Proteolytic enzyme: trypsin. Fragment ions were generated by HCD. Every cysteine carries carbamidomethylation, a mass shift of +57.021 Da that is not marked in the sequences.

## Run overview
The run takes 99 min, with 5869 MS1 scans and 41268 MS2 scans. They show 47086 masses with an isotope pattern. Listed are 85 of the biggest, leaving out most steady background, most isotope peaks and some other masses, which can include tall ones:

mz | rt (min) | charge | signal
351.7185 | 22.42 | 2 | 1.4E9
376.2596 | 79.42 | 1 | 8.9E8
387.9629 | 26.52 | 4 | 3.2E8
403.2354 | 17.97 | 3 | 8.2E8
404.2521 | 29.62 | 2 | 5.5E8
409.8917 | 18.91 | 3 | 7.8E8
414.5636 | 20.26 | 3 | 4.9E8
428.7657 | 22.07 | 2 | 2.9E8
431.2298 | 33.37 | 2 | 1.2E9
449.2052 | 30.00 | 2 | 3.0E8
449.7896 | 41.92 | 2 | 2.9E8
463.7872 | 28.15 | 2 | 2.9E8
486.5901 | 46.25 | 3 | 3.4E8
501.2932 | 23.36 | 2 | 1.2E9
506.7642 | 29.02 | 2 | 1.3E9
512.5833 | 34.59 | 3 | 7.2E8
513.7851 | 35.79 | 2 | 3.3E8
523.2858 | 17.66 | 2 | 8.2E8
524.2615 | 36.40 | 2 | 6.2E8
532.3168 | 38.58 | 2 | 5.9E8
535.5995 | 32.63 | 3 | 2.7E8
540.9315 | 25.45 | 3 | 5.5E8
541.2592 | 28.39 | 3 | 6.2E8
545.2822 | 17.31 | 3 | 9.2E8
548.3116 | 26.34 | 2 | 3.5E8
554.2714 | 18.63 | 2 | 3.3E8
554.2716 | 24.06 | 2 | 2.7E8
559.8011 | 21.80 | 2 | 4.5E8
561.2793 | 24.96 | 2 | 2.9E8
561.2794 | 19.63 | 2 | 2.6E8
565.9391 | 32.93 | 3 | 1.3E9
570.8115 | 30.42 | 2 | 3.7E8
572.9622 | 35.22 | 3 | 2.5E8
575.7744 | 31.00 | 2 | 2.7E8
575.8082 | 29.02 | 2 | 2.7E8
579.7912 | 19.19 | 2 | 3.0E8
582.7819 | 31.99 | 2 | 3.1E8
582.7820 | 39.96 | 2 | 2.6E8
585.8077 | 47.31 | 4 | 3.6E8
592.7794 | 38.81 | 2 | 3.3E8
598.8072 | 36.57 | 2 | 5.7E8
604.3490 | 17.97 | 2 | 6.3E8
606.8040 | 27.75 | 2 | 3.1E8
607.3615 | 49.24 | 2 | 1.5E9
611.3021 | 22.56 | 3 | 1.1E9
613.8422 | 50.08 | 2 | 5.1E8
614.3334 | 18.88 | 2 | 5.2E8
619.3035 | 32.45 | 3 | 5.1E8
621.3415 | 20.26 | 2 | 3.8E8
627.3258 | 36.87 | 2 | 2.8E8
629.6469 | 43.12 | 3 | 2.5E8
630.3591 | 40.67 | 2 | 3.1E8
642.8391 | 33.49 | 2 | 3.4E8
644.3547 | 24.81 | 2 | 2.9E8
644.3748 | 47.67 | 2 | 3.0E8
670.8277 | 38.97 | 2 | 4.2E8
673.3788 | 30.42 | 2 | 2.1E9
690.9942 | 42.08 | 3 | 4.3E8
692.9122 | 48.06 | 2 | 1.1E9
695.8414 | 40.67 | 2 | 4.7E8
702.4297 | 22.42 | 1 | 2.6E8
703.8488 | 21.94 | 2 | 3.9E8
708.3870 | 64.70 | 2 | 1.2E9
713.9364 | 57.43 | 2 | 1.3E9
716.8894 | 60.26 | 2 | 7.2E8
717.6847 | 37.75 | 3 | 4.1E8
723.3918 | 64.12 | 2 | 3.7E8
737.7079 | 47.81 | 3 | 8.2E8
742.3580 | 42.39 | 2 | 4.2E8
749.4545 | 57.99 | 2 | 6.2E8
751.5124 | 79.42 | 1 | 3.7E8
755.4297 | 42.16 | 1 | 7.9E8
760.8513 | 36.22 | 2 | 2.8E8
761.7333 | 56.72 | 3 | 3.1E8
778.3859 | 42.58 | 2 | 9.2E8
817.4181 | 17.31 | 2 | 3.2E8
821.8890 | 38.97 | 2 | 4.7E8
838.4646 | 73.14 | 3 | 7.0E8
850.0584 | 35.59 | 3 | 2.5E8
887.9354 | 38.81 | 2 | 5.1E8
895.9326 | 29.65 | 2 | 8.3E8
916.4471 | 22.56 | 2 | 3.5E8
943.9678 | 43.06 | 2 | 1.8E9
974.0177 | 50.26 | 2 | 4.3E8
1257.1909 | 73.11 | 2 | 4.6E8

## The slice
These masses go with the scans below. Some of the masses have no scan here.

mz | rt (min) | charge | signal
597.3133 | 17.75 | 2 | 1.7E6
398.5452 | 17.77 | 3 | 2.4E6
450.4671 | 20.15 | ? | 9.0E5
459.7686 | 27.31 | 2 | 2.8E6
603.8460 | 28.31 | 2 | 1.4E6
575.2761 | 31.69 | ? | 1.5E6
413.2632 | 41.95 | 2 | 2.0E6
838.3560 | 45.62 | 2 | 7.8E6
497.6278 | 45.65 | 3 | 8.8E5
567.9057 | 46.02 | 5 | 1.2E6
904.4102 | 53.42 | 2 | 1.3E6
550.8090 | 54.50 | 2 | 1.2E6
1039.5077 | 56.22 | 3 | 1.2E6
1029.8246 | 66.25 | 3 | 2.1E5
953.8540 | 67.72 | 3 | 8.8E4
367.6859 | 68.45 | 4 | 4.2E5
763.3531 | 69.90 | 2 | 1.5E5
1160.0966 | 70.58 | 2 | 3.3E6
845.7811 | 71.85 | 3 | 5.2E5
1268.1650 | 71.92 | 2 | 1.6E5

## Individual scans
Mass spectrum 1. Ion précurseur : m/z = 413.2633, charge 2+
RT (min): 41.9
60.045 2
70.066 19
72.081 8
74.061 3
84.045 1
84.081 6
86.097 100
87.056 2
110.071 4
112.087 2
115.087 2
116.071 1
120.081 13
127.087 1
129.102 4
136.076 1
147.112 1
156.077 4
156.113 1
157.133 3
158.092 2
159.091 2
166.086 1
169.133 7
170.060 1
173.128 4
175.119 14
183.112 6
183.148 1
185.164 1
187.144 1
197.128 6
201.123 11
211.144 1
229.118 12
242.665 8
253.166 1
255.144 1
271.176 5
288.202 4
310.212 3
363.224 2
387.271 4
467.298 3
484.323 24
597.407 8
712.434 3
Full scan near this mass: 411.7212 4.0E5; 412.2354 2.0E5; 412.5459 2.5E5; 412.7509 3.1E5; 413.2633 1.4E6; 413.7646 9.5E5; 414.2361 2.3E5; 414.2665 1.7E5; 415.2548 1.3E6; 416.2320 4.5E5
Top candidate: LDLPVLR
Posterior probability: 99%
Could also be: none in contention
Matched peaks: 70.066 (imm. P), 72.081 (imm. V), 86.097 (imm. L/I), 112.087 (imm. R-NH3), 158.092 (y1-NH3), 169.133 (internal PV-CO), 175.119 (y1), 183.148 (internal LP-CO), 197.128 (internal PV), 201.123 (a2), 211.144 (internal LP), 229.118 (b2), 242.665 (y4^2+), 271.176 (y2-NH3), 288.202 (y2), 310.212 (internal LPV), 387.271 (y3), 467.298 (y4-NH3), 484.323 (y4), 597.407 (y5), 712.434 (y6)

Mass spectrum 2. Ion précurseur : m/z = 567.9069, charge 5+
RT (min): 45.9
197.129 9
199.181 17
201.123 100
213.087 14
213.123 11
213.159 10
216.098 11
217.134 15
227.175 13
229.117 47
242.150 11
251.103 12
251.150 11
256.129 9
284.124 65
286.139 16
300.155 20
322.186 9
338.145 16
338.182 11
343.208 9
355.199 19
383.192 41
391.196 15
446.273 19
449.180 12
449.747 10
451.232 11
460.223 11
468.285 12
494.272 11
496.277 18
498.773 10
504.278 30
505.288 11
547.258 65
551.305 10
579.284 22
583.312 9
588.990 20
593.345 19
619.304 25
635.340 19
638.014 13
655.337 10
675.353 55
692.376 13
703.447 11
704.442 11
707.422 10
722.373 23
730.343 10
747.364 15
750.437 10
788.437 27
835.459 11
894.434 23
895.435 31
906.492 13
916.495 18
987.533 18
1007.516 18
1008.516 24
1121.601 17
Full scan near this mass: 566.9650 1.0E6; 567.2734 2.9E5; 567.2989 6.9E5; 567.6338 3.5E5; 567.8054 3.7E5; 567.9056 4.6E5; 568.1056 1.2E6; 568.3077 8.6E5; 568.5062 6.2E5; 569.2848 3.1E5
Top candidate: ATPGEVLANAFGLRHSQVAQIKSNGNR
Posterior probability: 90%
Could also be: none in contention
Matched peaks: 242.150 (a3), 256.129 (internal TPG), 284.124 (internal PGE), 286.139 (internal GEV), 338.182 (y6^2+), 383.192 (internal PGEV), 449.747 (y8-H2O^2+), 460.223 (y4), 494.272 (y9^2+), 496.277 (internal PGEVL), 547.258 (y5), 588.990 (y16^3+), 638.014 (y17^3+), 675.353 (y6), 788.437 (y7), 916.495 (y8), 987.533 (y9)
Probable second peptide in the scan: IQEAHLIFQDLSER (3+, m/z 566.96): 391.196 (y3), 504.278 (y4), 579.284 (b5), 619.304 (y5), 692.376 (b6), 747.364 (y6), 894.434 (y7), 1007.516 (y8)

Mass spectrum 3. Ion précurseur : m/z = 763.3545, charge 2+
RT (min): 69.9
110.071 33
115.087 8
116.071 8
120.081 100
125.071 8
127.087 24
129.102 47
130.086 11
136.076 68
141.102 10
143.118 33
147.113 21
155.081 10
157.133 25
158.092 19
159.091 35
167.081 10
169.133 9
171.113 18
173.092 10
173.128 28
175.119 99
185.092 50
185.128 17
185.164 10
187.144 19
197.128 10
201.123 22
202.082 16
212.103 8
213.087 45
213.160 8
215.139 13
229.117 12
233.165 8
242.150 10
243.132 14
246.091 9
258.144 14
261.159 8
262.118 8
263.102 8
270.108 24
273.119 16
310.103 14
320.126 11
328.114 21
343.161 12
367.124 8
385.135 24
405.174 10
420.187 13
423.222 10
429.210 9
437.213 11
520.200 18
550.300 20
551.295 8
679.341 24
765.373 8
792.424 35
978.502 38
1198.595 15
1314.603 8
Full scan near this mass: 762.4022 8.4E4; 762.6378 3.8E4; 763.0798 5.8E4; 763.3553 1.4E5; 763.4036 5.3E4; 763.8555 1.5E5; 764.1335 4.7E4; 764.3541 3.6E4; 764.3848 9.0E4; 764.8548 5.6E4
Top candidate: DPDGYWIEIFDR
Posterior probability: 99%
Could also be: none in contention
Matched peaks: 120.081 (imm. F), 136.076 (imm. Y), 158.092 (y1-NH3), 159.091 (imm. W), 175.119 (y1), 185.092 (a2), 213.087 (b2), 215.139 (internal IE-CO), 233.165 (internal IF-CO), 243.132 (internal IE), 261.159 (internal IF), 263.102 (internal FD), 270.108 (internal PDG), 273.119 (y2-NH3), 310.103 (b3-H2O), 328.114 (b3), 367.124 (b4-H2O), 385.135 (b4), 420.187 (y3-NH3), 429.210 (internal WIE), 437.213 (y3), 550.300 (y4), 679.341 (y5), 792.424 (y6), 978.502 (y7), 1198.595 (y9)

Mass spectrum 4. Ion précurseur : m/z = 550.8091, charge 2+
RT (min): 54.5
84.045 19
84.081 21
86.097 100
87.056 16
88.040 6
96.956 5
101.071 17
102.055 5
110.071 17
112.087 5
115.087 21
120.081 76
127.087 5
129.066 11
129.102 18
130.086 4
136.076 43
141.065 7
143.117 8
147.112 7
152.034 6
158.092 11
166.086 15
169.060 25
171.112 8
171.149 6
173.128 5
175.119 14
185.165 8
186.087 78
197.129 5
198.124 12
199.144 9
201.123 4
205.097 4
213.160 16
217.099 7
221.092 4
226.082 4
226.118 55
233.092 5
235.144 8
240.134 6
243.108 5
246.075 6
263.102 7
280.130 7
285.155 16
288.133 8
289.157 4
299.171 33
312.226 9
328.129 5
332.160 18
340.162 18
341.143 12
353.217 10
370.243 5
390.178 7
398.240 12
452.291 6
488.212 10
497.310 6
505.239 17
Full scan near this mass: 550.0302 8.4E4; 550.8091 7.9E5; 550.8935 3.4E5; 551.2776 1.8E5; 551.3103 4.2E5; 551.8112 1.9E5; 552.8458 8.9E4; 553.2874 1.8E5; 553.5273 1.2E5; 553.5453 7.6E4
Top candidate: GQLVVVPQNF
Posterior probability: 99%
Could also be: none in contention
Matched peaks: 84.045 (imm. Q-NH3), 86.097 (imm. L/I), 87.056 (imm. N), 101.071 (imm. Q), 120.081 (imm. F), 158.092 (a2), 166.086 (y1), 169.060 (b2-NH3), 171.149 (internal VV-CO), 185.165 (internal LV-CO), 186.087 (b2), 197.129 (internal VP), 198.124 (internal PQ-CO), 199.144 (internal VV), 213.160 (internal LV), 226.118 (internal PQ), 243.108 (internal QN), 263.102 (y2-NH3), 280.130 (y2), 299.171 (b3), 312.226 (internal LVV), 340.162 (internal PQN), 370.243 (a4), 390.178 (y3-H2O), 398.240 (b4), 488.212 (y4-NH3), 497.310 (b5), 505.239 (y4)

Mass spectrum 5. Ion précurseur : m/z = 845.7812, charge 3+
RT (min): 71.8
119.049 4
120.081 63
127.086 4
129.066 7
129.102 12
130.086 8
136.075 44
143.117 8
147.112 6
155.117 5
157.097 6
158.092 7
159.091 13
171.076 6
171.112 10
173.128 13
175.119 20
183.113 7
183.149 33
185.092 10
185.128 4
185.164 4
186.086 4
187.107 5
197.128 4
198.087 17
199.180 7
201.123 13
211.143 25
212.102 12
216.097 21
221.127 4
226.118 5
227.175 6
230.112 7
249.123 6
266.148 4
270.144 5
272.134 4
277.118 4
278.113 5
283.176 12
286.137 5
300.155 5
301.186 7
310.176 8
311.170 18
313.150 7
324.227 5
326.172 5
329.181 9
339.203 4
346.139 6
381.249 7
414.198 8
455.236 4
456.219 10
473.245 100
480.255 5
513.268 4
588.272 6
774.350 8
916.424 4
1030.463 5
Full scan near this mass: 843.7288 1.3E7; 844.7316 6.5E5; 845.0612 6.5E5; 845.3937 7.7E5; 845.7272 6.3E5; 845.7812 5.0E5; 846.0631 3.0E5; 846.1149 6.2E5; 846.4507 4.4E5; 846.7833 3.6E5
Top candidate: GASLVPLLGIDVWEHAYYLQYK
Posterior probability: 60%
Could also be: anything else [40%]
Matched peaks: 129.066 (b2), 129.102 (y1-H2O), 130.086 (y1-NH3), 136.075 (imm. Y), 147.112 (y1), 159.091 (imm. W), 198.087 (b3-H2O), 216.097 (b3), 286.137 (internal GID), 301.186 (a4), 310.176 (y2), 311.170 (b4-H2O), 324.227 (internal PLL), 329.181 (b4), 381.249 (internal PLLG)

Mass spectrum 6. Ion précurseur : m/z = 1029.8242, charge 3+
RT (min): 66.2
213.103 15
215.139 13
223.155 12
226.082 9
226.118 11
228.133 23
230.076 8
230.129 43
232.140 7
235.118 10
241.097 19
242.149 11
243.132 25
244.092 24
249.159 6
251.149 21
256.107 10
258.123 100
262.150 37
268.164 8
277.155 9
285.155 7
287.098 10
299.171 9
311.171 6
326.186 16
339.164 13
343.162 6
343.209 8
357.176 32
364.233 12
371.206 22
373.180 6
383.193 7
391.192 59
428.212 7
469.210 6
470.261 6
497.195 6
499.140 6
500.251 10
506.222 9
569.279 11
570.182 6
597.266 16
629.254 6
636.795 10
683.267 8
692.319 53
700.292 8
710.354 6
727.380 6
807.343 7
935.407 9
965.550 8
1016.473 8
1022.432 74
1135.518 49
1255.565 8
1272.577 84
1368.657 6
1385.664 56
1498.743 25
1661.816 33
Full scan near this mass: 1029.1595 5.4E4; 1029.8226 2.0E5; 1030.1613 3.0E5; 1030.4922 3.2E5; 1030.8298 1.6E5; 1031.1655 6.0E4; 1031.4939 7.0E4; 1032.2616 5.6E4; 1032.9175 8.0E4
Top candidate: WALENLADNGDNIYIIHISQDSVDESR
Posterior probability: 99%
Could also be: none in contention
Matched peaks: 215.139 (internal LE-CO), 223.155 (internal IH-CO), 226.082 (internal EN-H2O), 228.133 (internal NL), 230.076 (internal DN), 230.129 (a2), 243.132 (internal LE), 244.092 (internal EN), 249.159 (internal IY-CO), 251.149 (internal IH), 258.123 (b2), 262.150 (y2), 277.155 (internal IY), 287.098 (internal DNG), 299.171 (internal NLA), 339.164 (internal LEN-H2O), 343.162 (internal DNI), 343.209 (a3), 357.176 (internal LEN), 364.233 (internal IIH), 371.206 (b3), 373.180 (y3-H2O), 391.192 (y3), 428.212 (internal ALEN), 470.261 (internal LENL), 500.251 (b4), 506.222 (y4), 597.266 (b5-NH3), 636.795 (y11^2+), 692.319 (y6), 710.354 (b6-NH3), 727.380 (b6), 807.343 (y7), 935.407 (y8), 1022.432 (y9), 1135.518 (y10), 1255.565 (y11-NH3), 1272.577 (y11), 1368.657 (y12-NH3), 1385.664 (y12), 1498.743 (y13), 1661.816 (y14)

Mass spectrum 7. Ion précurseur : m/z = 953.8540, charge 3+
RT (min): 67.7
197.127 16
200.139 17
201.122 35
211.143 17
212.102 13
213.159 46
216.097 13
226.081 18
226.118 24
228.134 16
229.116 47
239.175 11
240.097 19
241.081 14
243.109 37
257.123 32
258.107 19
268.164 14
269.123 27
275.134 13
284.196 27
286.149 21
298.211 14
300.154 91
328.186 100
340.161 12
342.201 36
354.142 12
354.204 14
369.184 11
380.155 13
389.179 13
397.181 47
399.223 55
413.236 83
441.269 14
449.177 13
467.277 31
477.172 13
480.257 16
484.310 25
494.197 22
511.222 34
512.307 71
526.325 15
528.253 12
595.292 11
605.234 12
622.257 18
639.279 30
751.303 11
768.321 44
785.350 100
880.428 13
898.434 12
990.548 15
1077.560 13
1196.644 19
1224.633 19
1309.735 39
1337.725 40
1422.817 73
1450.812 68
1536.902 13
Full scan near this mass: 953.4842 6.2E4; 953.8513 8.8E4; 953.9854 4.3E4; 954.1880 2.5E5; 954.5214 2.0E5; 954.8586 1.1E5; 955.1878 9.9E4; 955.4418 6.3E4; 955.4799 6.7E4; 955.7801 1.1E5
Top candidate: VLDLAIPVNRPGQIQSFLLPGNQNQQ
Posterior probability: 90%
Could also be: none in contention
Matched peaks: 213.159 (b2), 257.123 (y2-H2O), 258.107 (y2-NH3), 268.164 (internal LPG), 269.123 (internal PGN), 275.134 (y2), 298.211 (internal LAI), 300.154 (internal DLA), 328.186 (b3), 342.201 (internal LDL), 389.179 (y3), 397.181 (internal PGNQ), 413.236 (internal LDLA), 441.269 (b4), 484.310 (a5), 511.222 (internal PGNQN), 512.307 (b5), 639.279 (internal PGNQNQ), 768.321 (y7-NH3), 785.350 (y7), 898.434 (y8)

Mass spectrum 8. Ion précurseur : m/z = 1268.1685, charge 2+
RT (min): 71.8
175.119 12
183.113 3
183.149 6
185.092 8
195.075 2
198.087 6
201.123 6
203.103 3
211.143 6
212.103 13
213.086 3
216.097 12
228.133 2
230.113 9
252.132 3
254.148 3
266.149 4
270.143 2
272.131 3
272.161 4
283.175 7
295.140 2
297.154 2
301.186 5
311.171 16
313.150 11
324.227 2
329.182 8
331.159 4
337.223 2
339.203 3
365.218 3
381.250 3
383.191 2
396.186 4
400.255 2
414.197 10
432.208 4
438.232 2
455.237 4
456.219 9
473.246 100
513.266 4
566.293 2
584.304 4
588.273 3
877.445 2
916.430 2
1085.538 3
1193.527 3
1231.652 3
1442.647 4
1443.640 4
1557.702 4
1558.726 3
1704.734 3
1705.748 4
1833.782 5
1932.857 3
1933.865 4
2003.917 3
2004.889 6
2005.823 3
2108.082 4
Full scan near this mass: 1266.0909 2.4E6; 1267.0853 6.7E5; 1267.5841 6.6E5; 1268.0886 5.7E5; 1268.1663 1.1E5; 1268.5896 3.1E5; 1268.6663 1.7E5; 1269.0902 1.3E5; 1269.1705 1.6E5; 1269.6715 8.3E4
Top candidate: GASLVPLLGIDVWEHAYYLQYK
Posterior probability: 90%
Could also be: none in contention
Matched peaks: 198.087 (b3-H2O), 216.097 (b3), 301.186 (a4), 311.171 (b4-H2O), 329.182 (b4), 438.232 (y3), 877.445 (y6), 1085.538 (y8), 2108.082 (y17)
Probable second peptide in the scan: TTQTVAVEFDTFYNAAWDPSNR (2+, m/z 1267.08): 175.119 (y1), 203.103 (b2), 331.159 (b3), 432.208 (b4), 473.246 (y4), 588.273 (y5), 916.430 (y8), 1193.527 (y10)

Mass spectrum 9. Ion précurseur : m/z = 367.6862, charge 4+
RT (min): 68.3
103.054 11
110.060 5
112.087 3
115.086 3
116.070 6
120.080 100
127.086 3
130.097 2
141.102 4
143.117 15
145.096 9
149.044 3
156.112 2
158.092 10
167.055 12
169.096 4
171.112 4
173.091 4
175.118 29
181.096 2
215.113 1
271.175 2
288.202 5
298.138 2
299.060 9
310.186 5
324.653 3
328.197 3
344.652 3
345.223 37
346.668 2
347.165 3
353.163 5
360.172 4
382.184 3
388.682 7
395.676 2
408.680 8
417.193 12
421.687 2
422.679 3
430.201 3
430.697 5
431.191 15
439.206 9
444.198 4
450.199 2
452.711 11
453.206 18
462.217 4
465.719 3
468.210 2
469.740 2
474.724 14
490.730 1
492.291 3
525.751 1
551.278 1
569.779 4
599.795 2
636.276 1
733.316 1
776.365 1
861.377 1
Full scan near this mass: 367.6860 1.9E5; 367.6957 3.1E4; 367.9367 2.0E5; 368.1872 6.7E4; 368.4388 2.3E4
Top candidate: YLAGNQEQEFLR
Posterior probability: 40%
Could also be: anything else [60%]
Matched peaks: 112.087 (imm. R-NH3), 120.080 (imm. F), 158.092 (y1-NH3), 175.118 (y1), 271.175 (y2-NH3), 288.202 (y2), 776.365 (b7)

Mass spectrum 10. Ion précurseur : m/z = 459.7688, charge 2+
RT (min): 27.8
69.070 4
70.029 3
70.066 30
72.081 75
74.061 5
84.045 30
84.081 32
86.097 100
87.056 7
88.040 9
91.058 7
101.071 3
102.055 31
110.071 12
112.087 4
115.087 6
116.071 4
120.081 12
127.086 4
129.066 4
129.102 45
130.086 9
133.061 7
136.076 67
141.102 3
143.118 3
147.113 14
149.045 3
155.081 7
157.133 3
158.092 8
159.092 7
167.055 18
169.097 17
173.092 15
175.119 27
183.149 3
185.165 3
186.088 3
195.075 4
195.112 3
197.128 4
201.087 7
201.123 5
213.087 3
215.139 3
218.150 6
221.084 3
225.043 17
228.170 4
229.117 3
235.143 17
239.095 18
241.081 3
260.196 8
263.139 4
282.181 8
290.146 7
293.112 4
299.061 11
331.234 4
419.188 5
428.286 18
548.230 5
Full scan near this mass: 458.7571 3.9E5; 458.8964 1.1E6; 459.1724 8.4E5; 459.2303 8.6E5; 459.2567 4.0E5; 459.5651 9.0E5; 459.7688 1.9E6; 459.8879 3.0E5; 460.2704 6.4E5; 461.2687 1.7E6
Top candidate: VYEVPAIK
Posterior probability: 50%
Could also be: VYEVPALK [50%]
Leucine and isoleucine cannot be told apart here.
Matched peaks for the first candidate: 70.066 (imm. P), 72.081 (imm. V), 84.045 (imm. E-H2O), 84.081 (imm. K-NH3), 86.097 (imm. L/I), 102.055 (imm. E), 129.102 (y1-H2O), 130.086 (y1-NH3), 136.076 (imm. Y), 141.102 (internal PA-CO), 147.113 (y1), 169.097 (internal PA), 197.128 (internal VP), 201.123 (internal EV-CO), 229.117 (internal EV), 235.143 (a2), 260.196 (y2), 263.139 (b2), 282.181 (internal PAI), 293.112 (internal YE), 331.234 (y3), 428.286 (y4)

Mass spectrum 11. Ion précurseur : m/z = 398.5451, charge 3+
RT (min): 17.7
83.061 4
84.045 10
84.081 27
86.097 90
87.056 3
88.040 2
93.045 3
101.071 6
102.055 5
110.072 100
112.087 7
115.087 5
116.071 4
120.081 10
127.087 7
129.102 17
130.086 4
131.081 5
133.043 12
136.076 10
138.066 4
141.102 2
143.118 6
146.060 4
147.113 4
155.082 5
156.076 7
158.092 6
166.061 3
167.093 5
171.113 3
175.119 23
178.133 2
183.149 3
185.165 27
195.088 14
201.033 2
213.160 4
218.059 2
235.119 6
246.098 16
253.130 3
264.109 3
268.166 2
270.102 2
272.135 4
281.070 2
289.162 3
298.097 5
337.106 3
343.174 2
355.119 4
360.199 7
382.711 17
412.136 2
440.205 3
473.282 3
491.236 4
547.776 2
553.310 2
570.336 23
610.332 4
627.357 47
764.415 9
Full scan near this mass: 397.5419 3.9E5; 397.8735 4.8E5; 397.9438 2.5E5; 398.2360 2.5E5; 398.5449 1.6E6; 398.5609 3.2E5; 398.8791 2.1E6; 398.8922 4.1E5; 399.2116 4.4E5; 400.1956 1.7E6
Top candidate: VLGCHGPLANR
Posterior probability: 99%
Could also be: none in contention
Matched peaks: 86.097 (imm. L/I), 87.056 (imm. N), 110.072 (imm. H), 112.087 (imm. R-NH3), 127.087 (internal GP-CO), 133.043 (imm. C(cam)), 143.118 (internal LG-CO), 155.082 (internal GP), 158.092 (y1-NH3), 167.093 (internal HG-CO), 171.113 (internal LG), 175.119 (y1), 185.165 (a2), 195.088 (internal HG), 213.160 (b2), 218.059 (internal GC), 268.166 (internal GPL), 270.102 (internal CH-CO), 272.135 (y2-NH3), 289.162 (y2), 298.097 (internal CH), 343.174 (y3-NH3), 355.119 (internal GCH), 360.199 (y3), 382.711 (y7^2+), 412.136 (internal GCHG), 473.282 (y4), 491.236 (y9^2+), 547.776 (y10^2+), 553.310 (y5-NH3), 570.336 (y5), 610.332 (y6-NH3), 627.357 (y6), 764.415 (y7)

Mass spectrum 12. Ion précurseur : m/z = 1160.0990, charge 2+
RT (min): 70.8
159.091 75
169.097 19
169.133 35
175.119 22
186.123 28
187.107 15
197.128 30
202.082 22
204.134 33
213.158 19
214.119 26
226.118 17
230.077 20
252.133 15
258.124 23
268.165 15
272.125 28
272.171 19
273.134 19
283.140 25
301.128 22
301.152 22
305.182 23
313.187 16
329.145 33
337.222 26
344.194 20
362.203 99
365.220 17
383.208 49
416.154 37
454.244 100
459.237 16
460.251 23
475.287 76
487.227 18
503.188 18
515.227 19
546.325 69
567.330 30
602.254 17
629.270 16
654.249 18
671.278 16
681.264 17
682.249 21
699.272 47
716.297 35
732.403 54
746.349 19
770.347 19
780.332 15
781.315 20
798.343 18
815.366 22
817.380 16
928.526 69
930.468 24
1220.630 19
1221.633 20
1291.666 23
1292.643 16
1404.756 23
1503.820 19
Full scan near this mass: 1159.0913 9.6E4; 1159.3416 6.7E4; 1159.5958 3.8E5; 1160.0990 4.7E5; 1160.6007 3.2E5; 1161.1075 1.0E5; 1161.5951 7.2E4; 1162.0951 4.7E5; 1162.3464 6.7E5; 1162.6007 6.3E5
Top candidate: VSNWDNVVLAYEPVWAIGTGK at M+1
Posterior probability: 90%
Could also be: none in contention
Matched peaks: 159.091 (imm. W), 169.097 (b2-H2O), 169.133 (internal PV-CO), 186.123 (y2-H2O), 187.107 (b2), 197.128 (internal PV), 202.082 (internal SN), 204.134 (y2), 213.158 (internal VL), 214.119 (internal NV), 230.077 (internal DN), 258.124 (internal WA), 273.134 (internal NW-CO), 283.140 (b3-H2O), 301.128 (internal NW), 301.152 (b3), 305.182 (y3), 313.187 (internal NVV), 329.145 (internal DNV), 344.194 (y4-H2O), 362.203 (y4), 383.208 (internal PVW), 416.154 (internal NWD), 454.244 (internal PVWA), 459.237 (a4), 475.287 (y5), 487.227 (b4), 503.188 (internal SNWD), 515.227 (internal WDNV), 546.325 (y6), 567.330 (internal PVWAI), 602.254 (b5), 699.272 (b6-NH3), 716.297 (b6), 732.403 (y7), 798.343 (b7-NH3), 815.366 (b7), 928.526 (y9), 1220.630 (y11), 1221.633 (y11 isotope), 1291.666 (y12), 1404.756 (y13), 1503.820 (y14)

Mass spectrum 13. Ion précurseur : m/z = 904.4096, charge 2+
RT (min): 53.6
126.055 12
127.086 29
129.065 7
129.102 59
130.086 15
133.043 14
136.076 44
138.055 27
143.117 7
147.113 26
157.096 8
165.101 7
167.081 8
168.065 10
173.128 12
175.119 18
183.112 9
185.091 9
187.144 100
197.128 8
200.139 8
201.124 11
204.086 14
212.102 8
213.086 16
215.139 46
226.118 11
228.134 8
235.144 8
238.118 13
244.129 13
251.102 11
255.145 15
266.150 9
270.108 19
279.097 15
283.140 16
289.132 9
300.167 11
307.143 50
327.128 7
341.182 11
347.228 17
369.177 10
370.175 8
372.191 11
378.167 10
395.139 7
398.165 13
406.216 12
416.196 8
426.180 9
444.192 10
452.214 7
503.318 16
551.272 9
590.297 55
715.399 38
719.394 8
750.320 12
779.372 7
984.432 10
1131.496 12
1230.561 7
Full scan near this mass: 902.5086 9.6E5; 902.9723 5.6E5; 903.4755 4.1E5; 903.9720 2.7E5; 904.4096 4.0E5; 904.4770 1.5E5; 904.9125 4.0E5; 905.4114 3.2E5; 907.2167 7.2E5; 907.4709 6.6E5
Top candidate: AGK(carb)DYVFSFCPSVCK
Posterior probability: 80%
Could also be: (carb)-AGKDYVFSFCPSVCK [5%]
The peaks do not settle the modification site.
Matched peaks for the first candidate: 129.065 (b2), 129.102 (y1-H2O), 130.086 (y1-NH3), 133.043 (imm. C(cam)), 136.076 (imm. Y), 147.113 (y1), 283.140 (b3-NH3), 289.132 (y2-H2O), 300.167 (b3), 307.143 (y2), 378.167 (internal DYV), 395.139 (internal SFC), 398.165 (b4-NH3), 406.216 (y3), 444.192 (internal CPSV), 590.297 (y5), 750.320 (y6), 984.432 (y8), 1131.496 (y9), 1230.561 (y10)

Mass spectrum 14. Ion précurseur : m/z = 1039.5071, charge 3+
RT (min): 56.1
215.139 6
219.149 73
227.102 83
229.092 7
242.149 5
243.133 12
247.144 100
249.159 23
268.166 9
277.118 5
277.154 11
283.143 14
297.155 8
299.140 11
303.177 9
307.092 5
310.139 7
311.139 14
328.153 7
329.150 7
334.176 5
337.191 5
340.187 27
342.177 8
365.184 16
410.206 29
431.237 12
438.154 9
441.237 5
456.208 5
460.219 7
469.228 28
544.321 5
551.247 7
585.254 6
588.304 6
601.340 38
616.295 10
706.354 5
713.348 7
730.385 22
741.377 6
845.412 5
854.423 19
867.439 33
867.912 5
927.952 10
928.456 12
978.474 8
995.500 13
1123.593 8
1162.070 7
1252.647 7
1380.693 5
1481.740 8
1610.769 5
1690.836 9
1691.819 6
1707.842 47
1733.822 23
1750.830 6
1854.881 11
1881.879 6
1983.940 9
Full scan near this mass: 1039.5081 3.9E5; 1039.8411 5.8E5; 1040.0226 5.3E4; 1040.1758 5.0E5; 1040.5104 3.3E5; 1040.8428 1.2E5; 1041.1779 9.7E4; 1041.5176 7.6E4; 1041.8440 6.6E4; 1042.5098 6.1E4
Top candidate: none found

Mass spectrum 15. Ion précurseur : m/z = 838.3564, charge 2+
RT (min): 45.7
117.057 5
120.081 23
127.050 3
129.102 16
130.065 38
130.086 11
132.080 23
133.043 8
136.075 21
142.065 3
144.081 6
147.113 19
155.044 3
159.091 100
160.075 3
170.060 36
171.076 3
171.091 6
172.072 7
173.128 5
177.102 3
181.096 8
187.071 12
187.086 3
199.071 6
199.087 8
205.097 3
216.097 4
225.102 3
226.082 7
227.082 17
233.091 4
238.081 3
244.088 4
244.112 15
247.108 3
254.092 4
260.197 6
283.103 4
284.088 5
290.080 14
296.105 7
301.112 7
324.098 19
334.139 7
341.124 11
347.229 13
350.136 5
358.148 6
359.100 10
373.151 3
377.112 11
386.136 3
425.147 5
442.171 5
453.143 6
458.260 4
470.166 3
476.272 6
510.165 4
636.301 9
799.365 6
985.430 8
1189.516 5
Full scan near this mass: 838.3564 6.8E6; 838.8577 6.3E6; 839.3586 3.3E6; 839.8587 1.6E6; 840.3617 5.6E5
Top candidate: WGNEGFGEYCESLK
Posterior probability: 99%
Could also be: none in contention
Matched peaks: 120.081 (imm. F), 129.102 (y1-H2O), 130.086 (y1-NH3), 133.043 (imm. C(cam)), 136.075 (imm. Y), 147.113 (y1), 159.091 (imm. W), 172.072 (internal GN), 177.102 (internal GF-CO), 187.071 (internal EG), 205.097 (internal GF), 260.197 (y2), 283.103 (internal GNE-H2O), 290.080 (internal CE), 296.105 (internal YC-CO), 301.112 (internal GNE), 324.098 (internal YC), 334.139 (internal EGF), 341.124 (b3-NH3), 347.229 (y3), 350.136 (internal GEY), 358.148 (b3), 359.100 (internal CES-H2O), 377.112 (internal CES), 453.143 (internal EYC), 458.260 (y4-H2O), 470.166 (b4-NH3), 476.272 (y4), 510.165 (internal GEYC), 636.301 (y5), 799.365 (y6), 985.430 (y8), 1189.516 (y10)

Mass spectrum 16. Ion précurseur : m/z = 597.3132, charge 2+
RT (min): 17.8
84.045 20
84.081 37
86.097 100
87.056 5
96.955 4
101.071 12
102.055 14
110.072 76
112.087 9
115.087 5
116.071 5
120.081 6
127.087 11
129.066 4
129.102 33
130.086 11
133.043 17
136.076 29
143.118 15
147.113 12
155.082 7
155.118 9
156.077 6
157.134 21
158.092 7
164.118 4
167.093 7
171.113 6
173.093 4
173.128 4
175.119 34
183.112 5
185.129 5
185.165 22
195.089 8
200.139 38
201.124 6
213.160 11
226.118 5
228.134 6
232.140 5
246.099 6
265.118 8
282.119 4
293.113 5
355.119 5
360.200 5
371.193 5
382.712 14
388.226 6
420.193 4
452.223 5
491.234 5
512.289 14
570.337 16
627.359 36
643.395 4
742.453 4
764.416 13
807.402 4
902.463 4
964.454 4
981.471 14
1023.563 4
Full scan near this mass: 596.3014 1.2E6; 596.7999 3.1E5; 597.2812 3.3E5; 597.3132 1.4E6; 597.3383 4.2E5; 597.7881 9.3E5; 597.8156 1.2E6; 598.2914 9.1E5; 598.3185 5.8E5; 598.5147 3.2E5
The same neutral mass as scan 11, at another charge and at about the same time. Shared peaks include that scan's b2, y1, y3, y5, y6, y7, y7^2+ and y9^2+.
Top candidate: VLGCHGPLANR
Posterior probability: 99%
Could also be: none in contention
Matched peaks: 86.097 (imm. L/I), 87.056 (imm. N), 110.072 (imm. H), 112.087 (imm. R-NH3), 127.087 (internal GP-CO), 133.043 (imm. C(cam)), 143.118 (internal LG-CO), 155.082 (internal GP), 157.134 (internal LA-CO), 158.092 (y1-NH3), 167.093 (internal HG-CO), 171.113 (internal LG), 175.119 (y1), 185.129 (internal LA), 185.165 (a2), 195.089 (internal HG), 213.160 (b2), 355.119 (internal GCH), 360.200 (y3), 382.712 (y7^2+), 491.234 (y9^2+), 570.337 (y5), 627.359 (y6), 764.416 (y7), 981.471 (y9)

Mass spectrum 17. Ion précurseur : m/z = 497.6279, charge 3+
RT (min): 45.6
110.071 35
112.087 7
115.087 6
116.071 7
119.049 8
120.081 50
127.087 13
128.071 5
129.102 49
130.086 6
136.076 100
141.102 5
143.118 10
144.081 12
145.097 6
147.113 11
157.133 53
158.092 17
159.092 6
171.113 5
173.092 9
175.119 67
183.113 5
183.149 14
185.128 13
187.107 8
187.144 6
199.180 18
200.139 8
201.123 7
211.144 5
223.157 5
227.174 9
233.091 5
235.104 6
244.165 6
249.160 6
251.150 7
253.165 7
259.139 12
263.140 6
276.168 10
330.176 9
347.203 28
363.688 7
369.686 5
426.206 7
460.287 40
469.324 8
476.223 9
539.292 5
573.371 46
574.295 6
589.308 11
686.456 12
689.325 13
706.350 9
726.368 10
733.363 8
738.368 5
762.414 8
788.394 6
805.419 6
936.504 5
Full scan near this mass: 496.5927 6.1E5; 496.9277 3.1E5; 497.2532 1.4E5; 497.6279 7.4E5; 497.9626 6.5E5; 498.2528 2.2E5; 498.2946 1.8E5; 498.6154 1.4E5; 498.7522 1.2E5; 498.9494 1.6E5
Top candidate: KFSGK(carb)DVILIATR
Posterior probability: 85%
Could also be: anything else [15%]
Matched peaks: 112.087 (imm. R-NH3), 120.081 (imm. F), 158.092 (y1-NH3), 175.119 (y1), 276.168 (b2), 330.176 (y3-NH3), 347.203 (y3), 460.287 (y4), 573.371 (y5), 574.295 (b5-NH3), 686.456 (y6), 689.325 (b6-NH3), 706.350 (b6), 788.394 (b7-NH3), 805.419 (b7)

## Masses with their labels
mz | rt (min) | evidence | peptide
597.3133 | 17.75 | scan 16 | VLGCHGPLANR
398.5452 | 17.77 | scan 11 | VLGCHGPLANR
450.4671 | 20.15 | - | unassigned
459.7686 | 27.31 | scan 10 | VYEVPAIK (I or L uncertain)
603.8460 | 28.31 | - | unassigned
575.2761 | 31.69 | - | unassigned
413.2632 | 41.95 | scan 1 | LDLPVLR
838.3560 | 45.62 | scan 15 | WGNEGFGEYCESLK
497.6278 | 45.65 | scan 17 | KFSGK(carb)DVILIATR
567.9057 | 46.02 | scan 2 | ATPGEVLANAFGLRHSQVAQIKSNGNR
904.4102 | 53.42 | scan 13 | AGK(carb)DYVFSFCPSVCK (site uncertain)
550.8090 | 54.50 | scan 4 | GQLVVVPQNF
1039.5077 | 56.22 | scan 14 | unassigned
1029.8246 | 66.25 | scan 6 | WALENLADNGDNIYIIHISQDSVDESR
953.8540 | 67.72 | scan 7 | VLDLAIPVNRPGQIQSFLLPGNQNQQ
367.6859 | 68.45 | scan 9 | YLAGNQEQEFLR (only a guess)
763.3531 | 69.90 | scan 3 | DPDGYWIEIFDR
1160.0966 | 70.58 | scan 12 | VSNWDNVVLAYEPVWAIGTGK at M+1
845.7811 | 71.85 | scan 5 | GASLVPLLGIDVWEHAYYLQYK (uncertain)
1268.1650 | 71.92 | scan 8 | GASLVPLLGIDVWEHAYYLQYK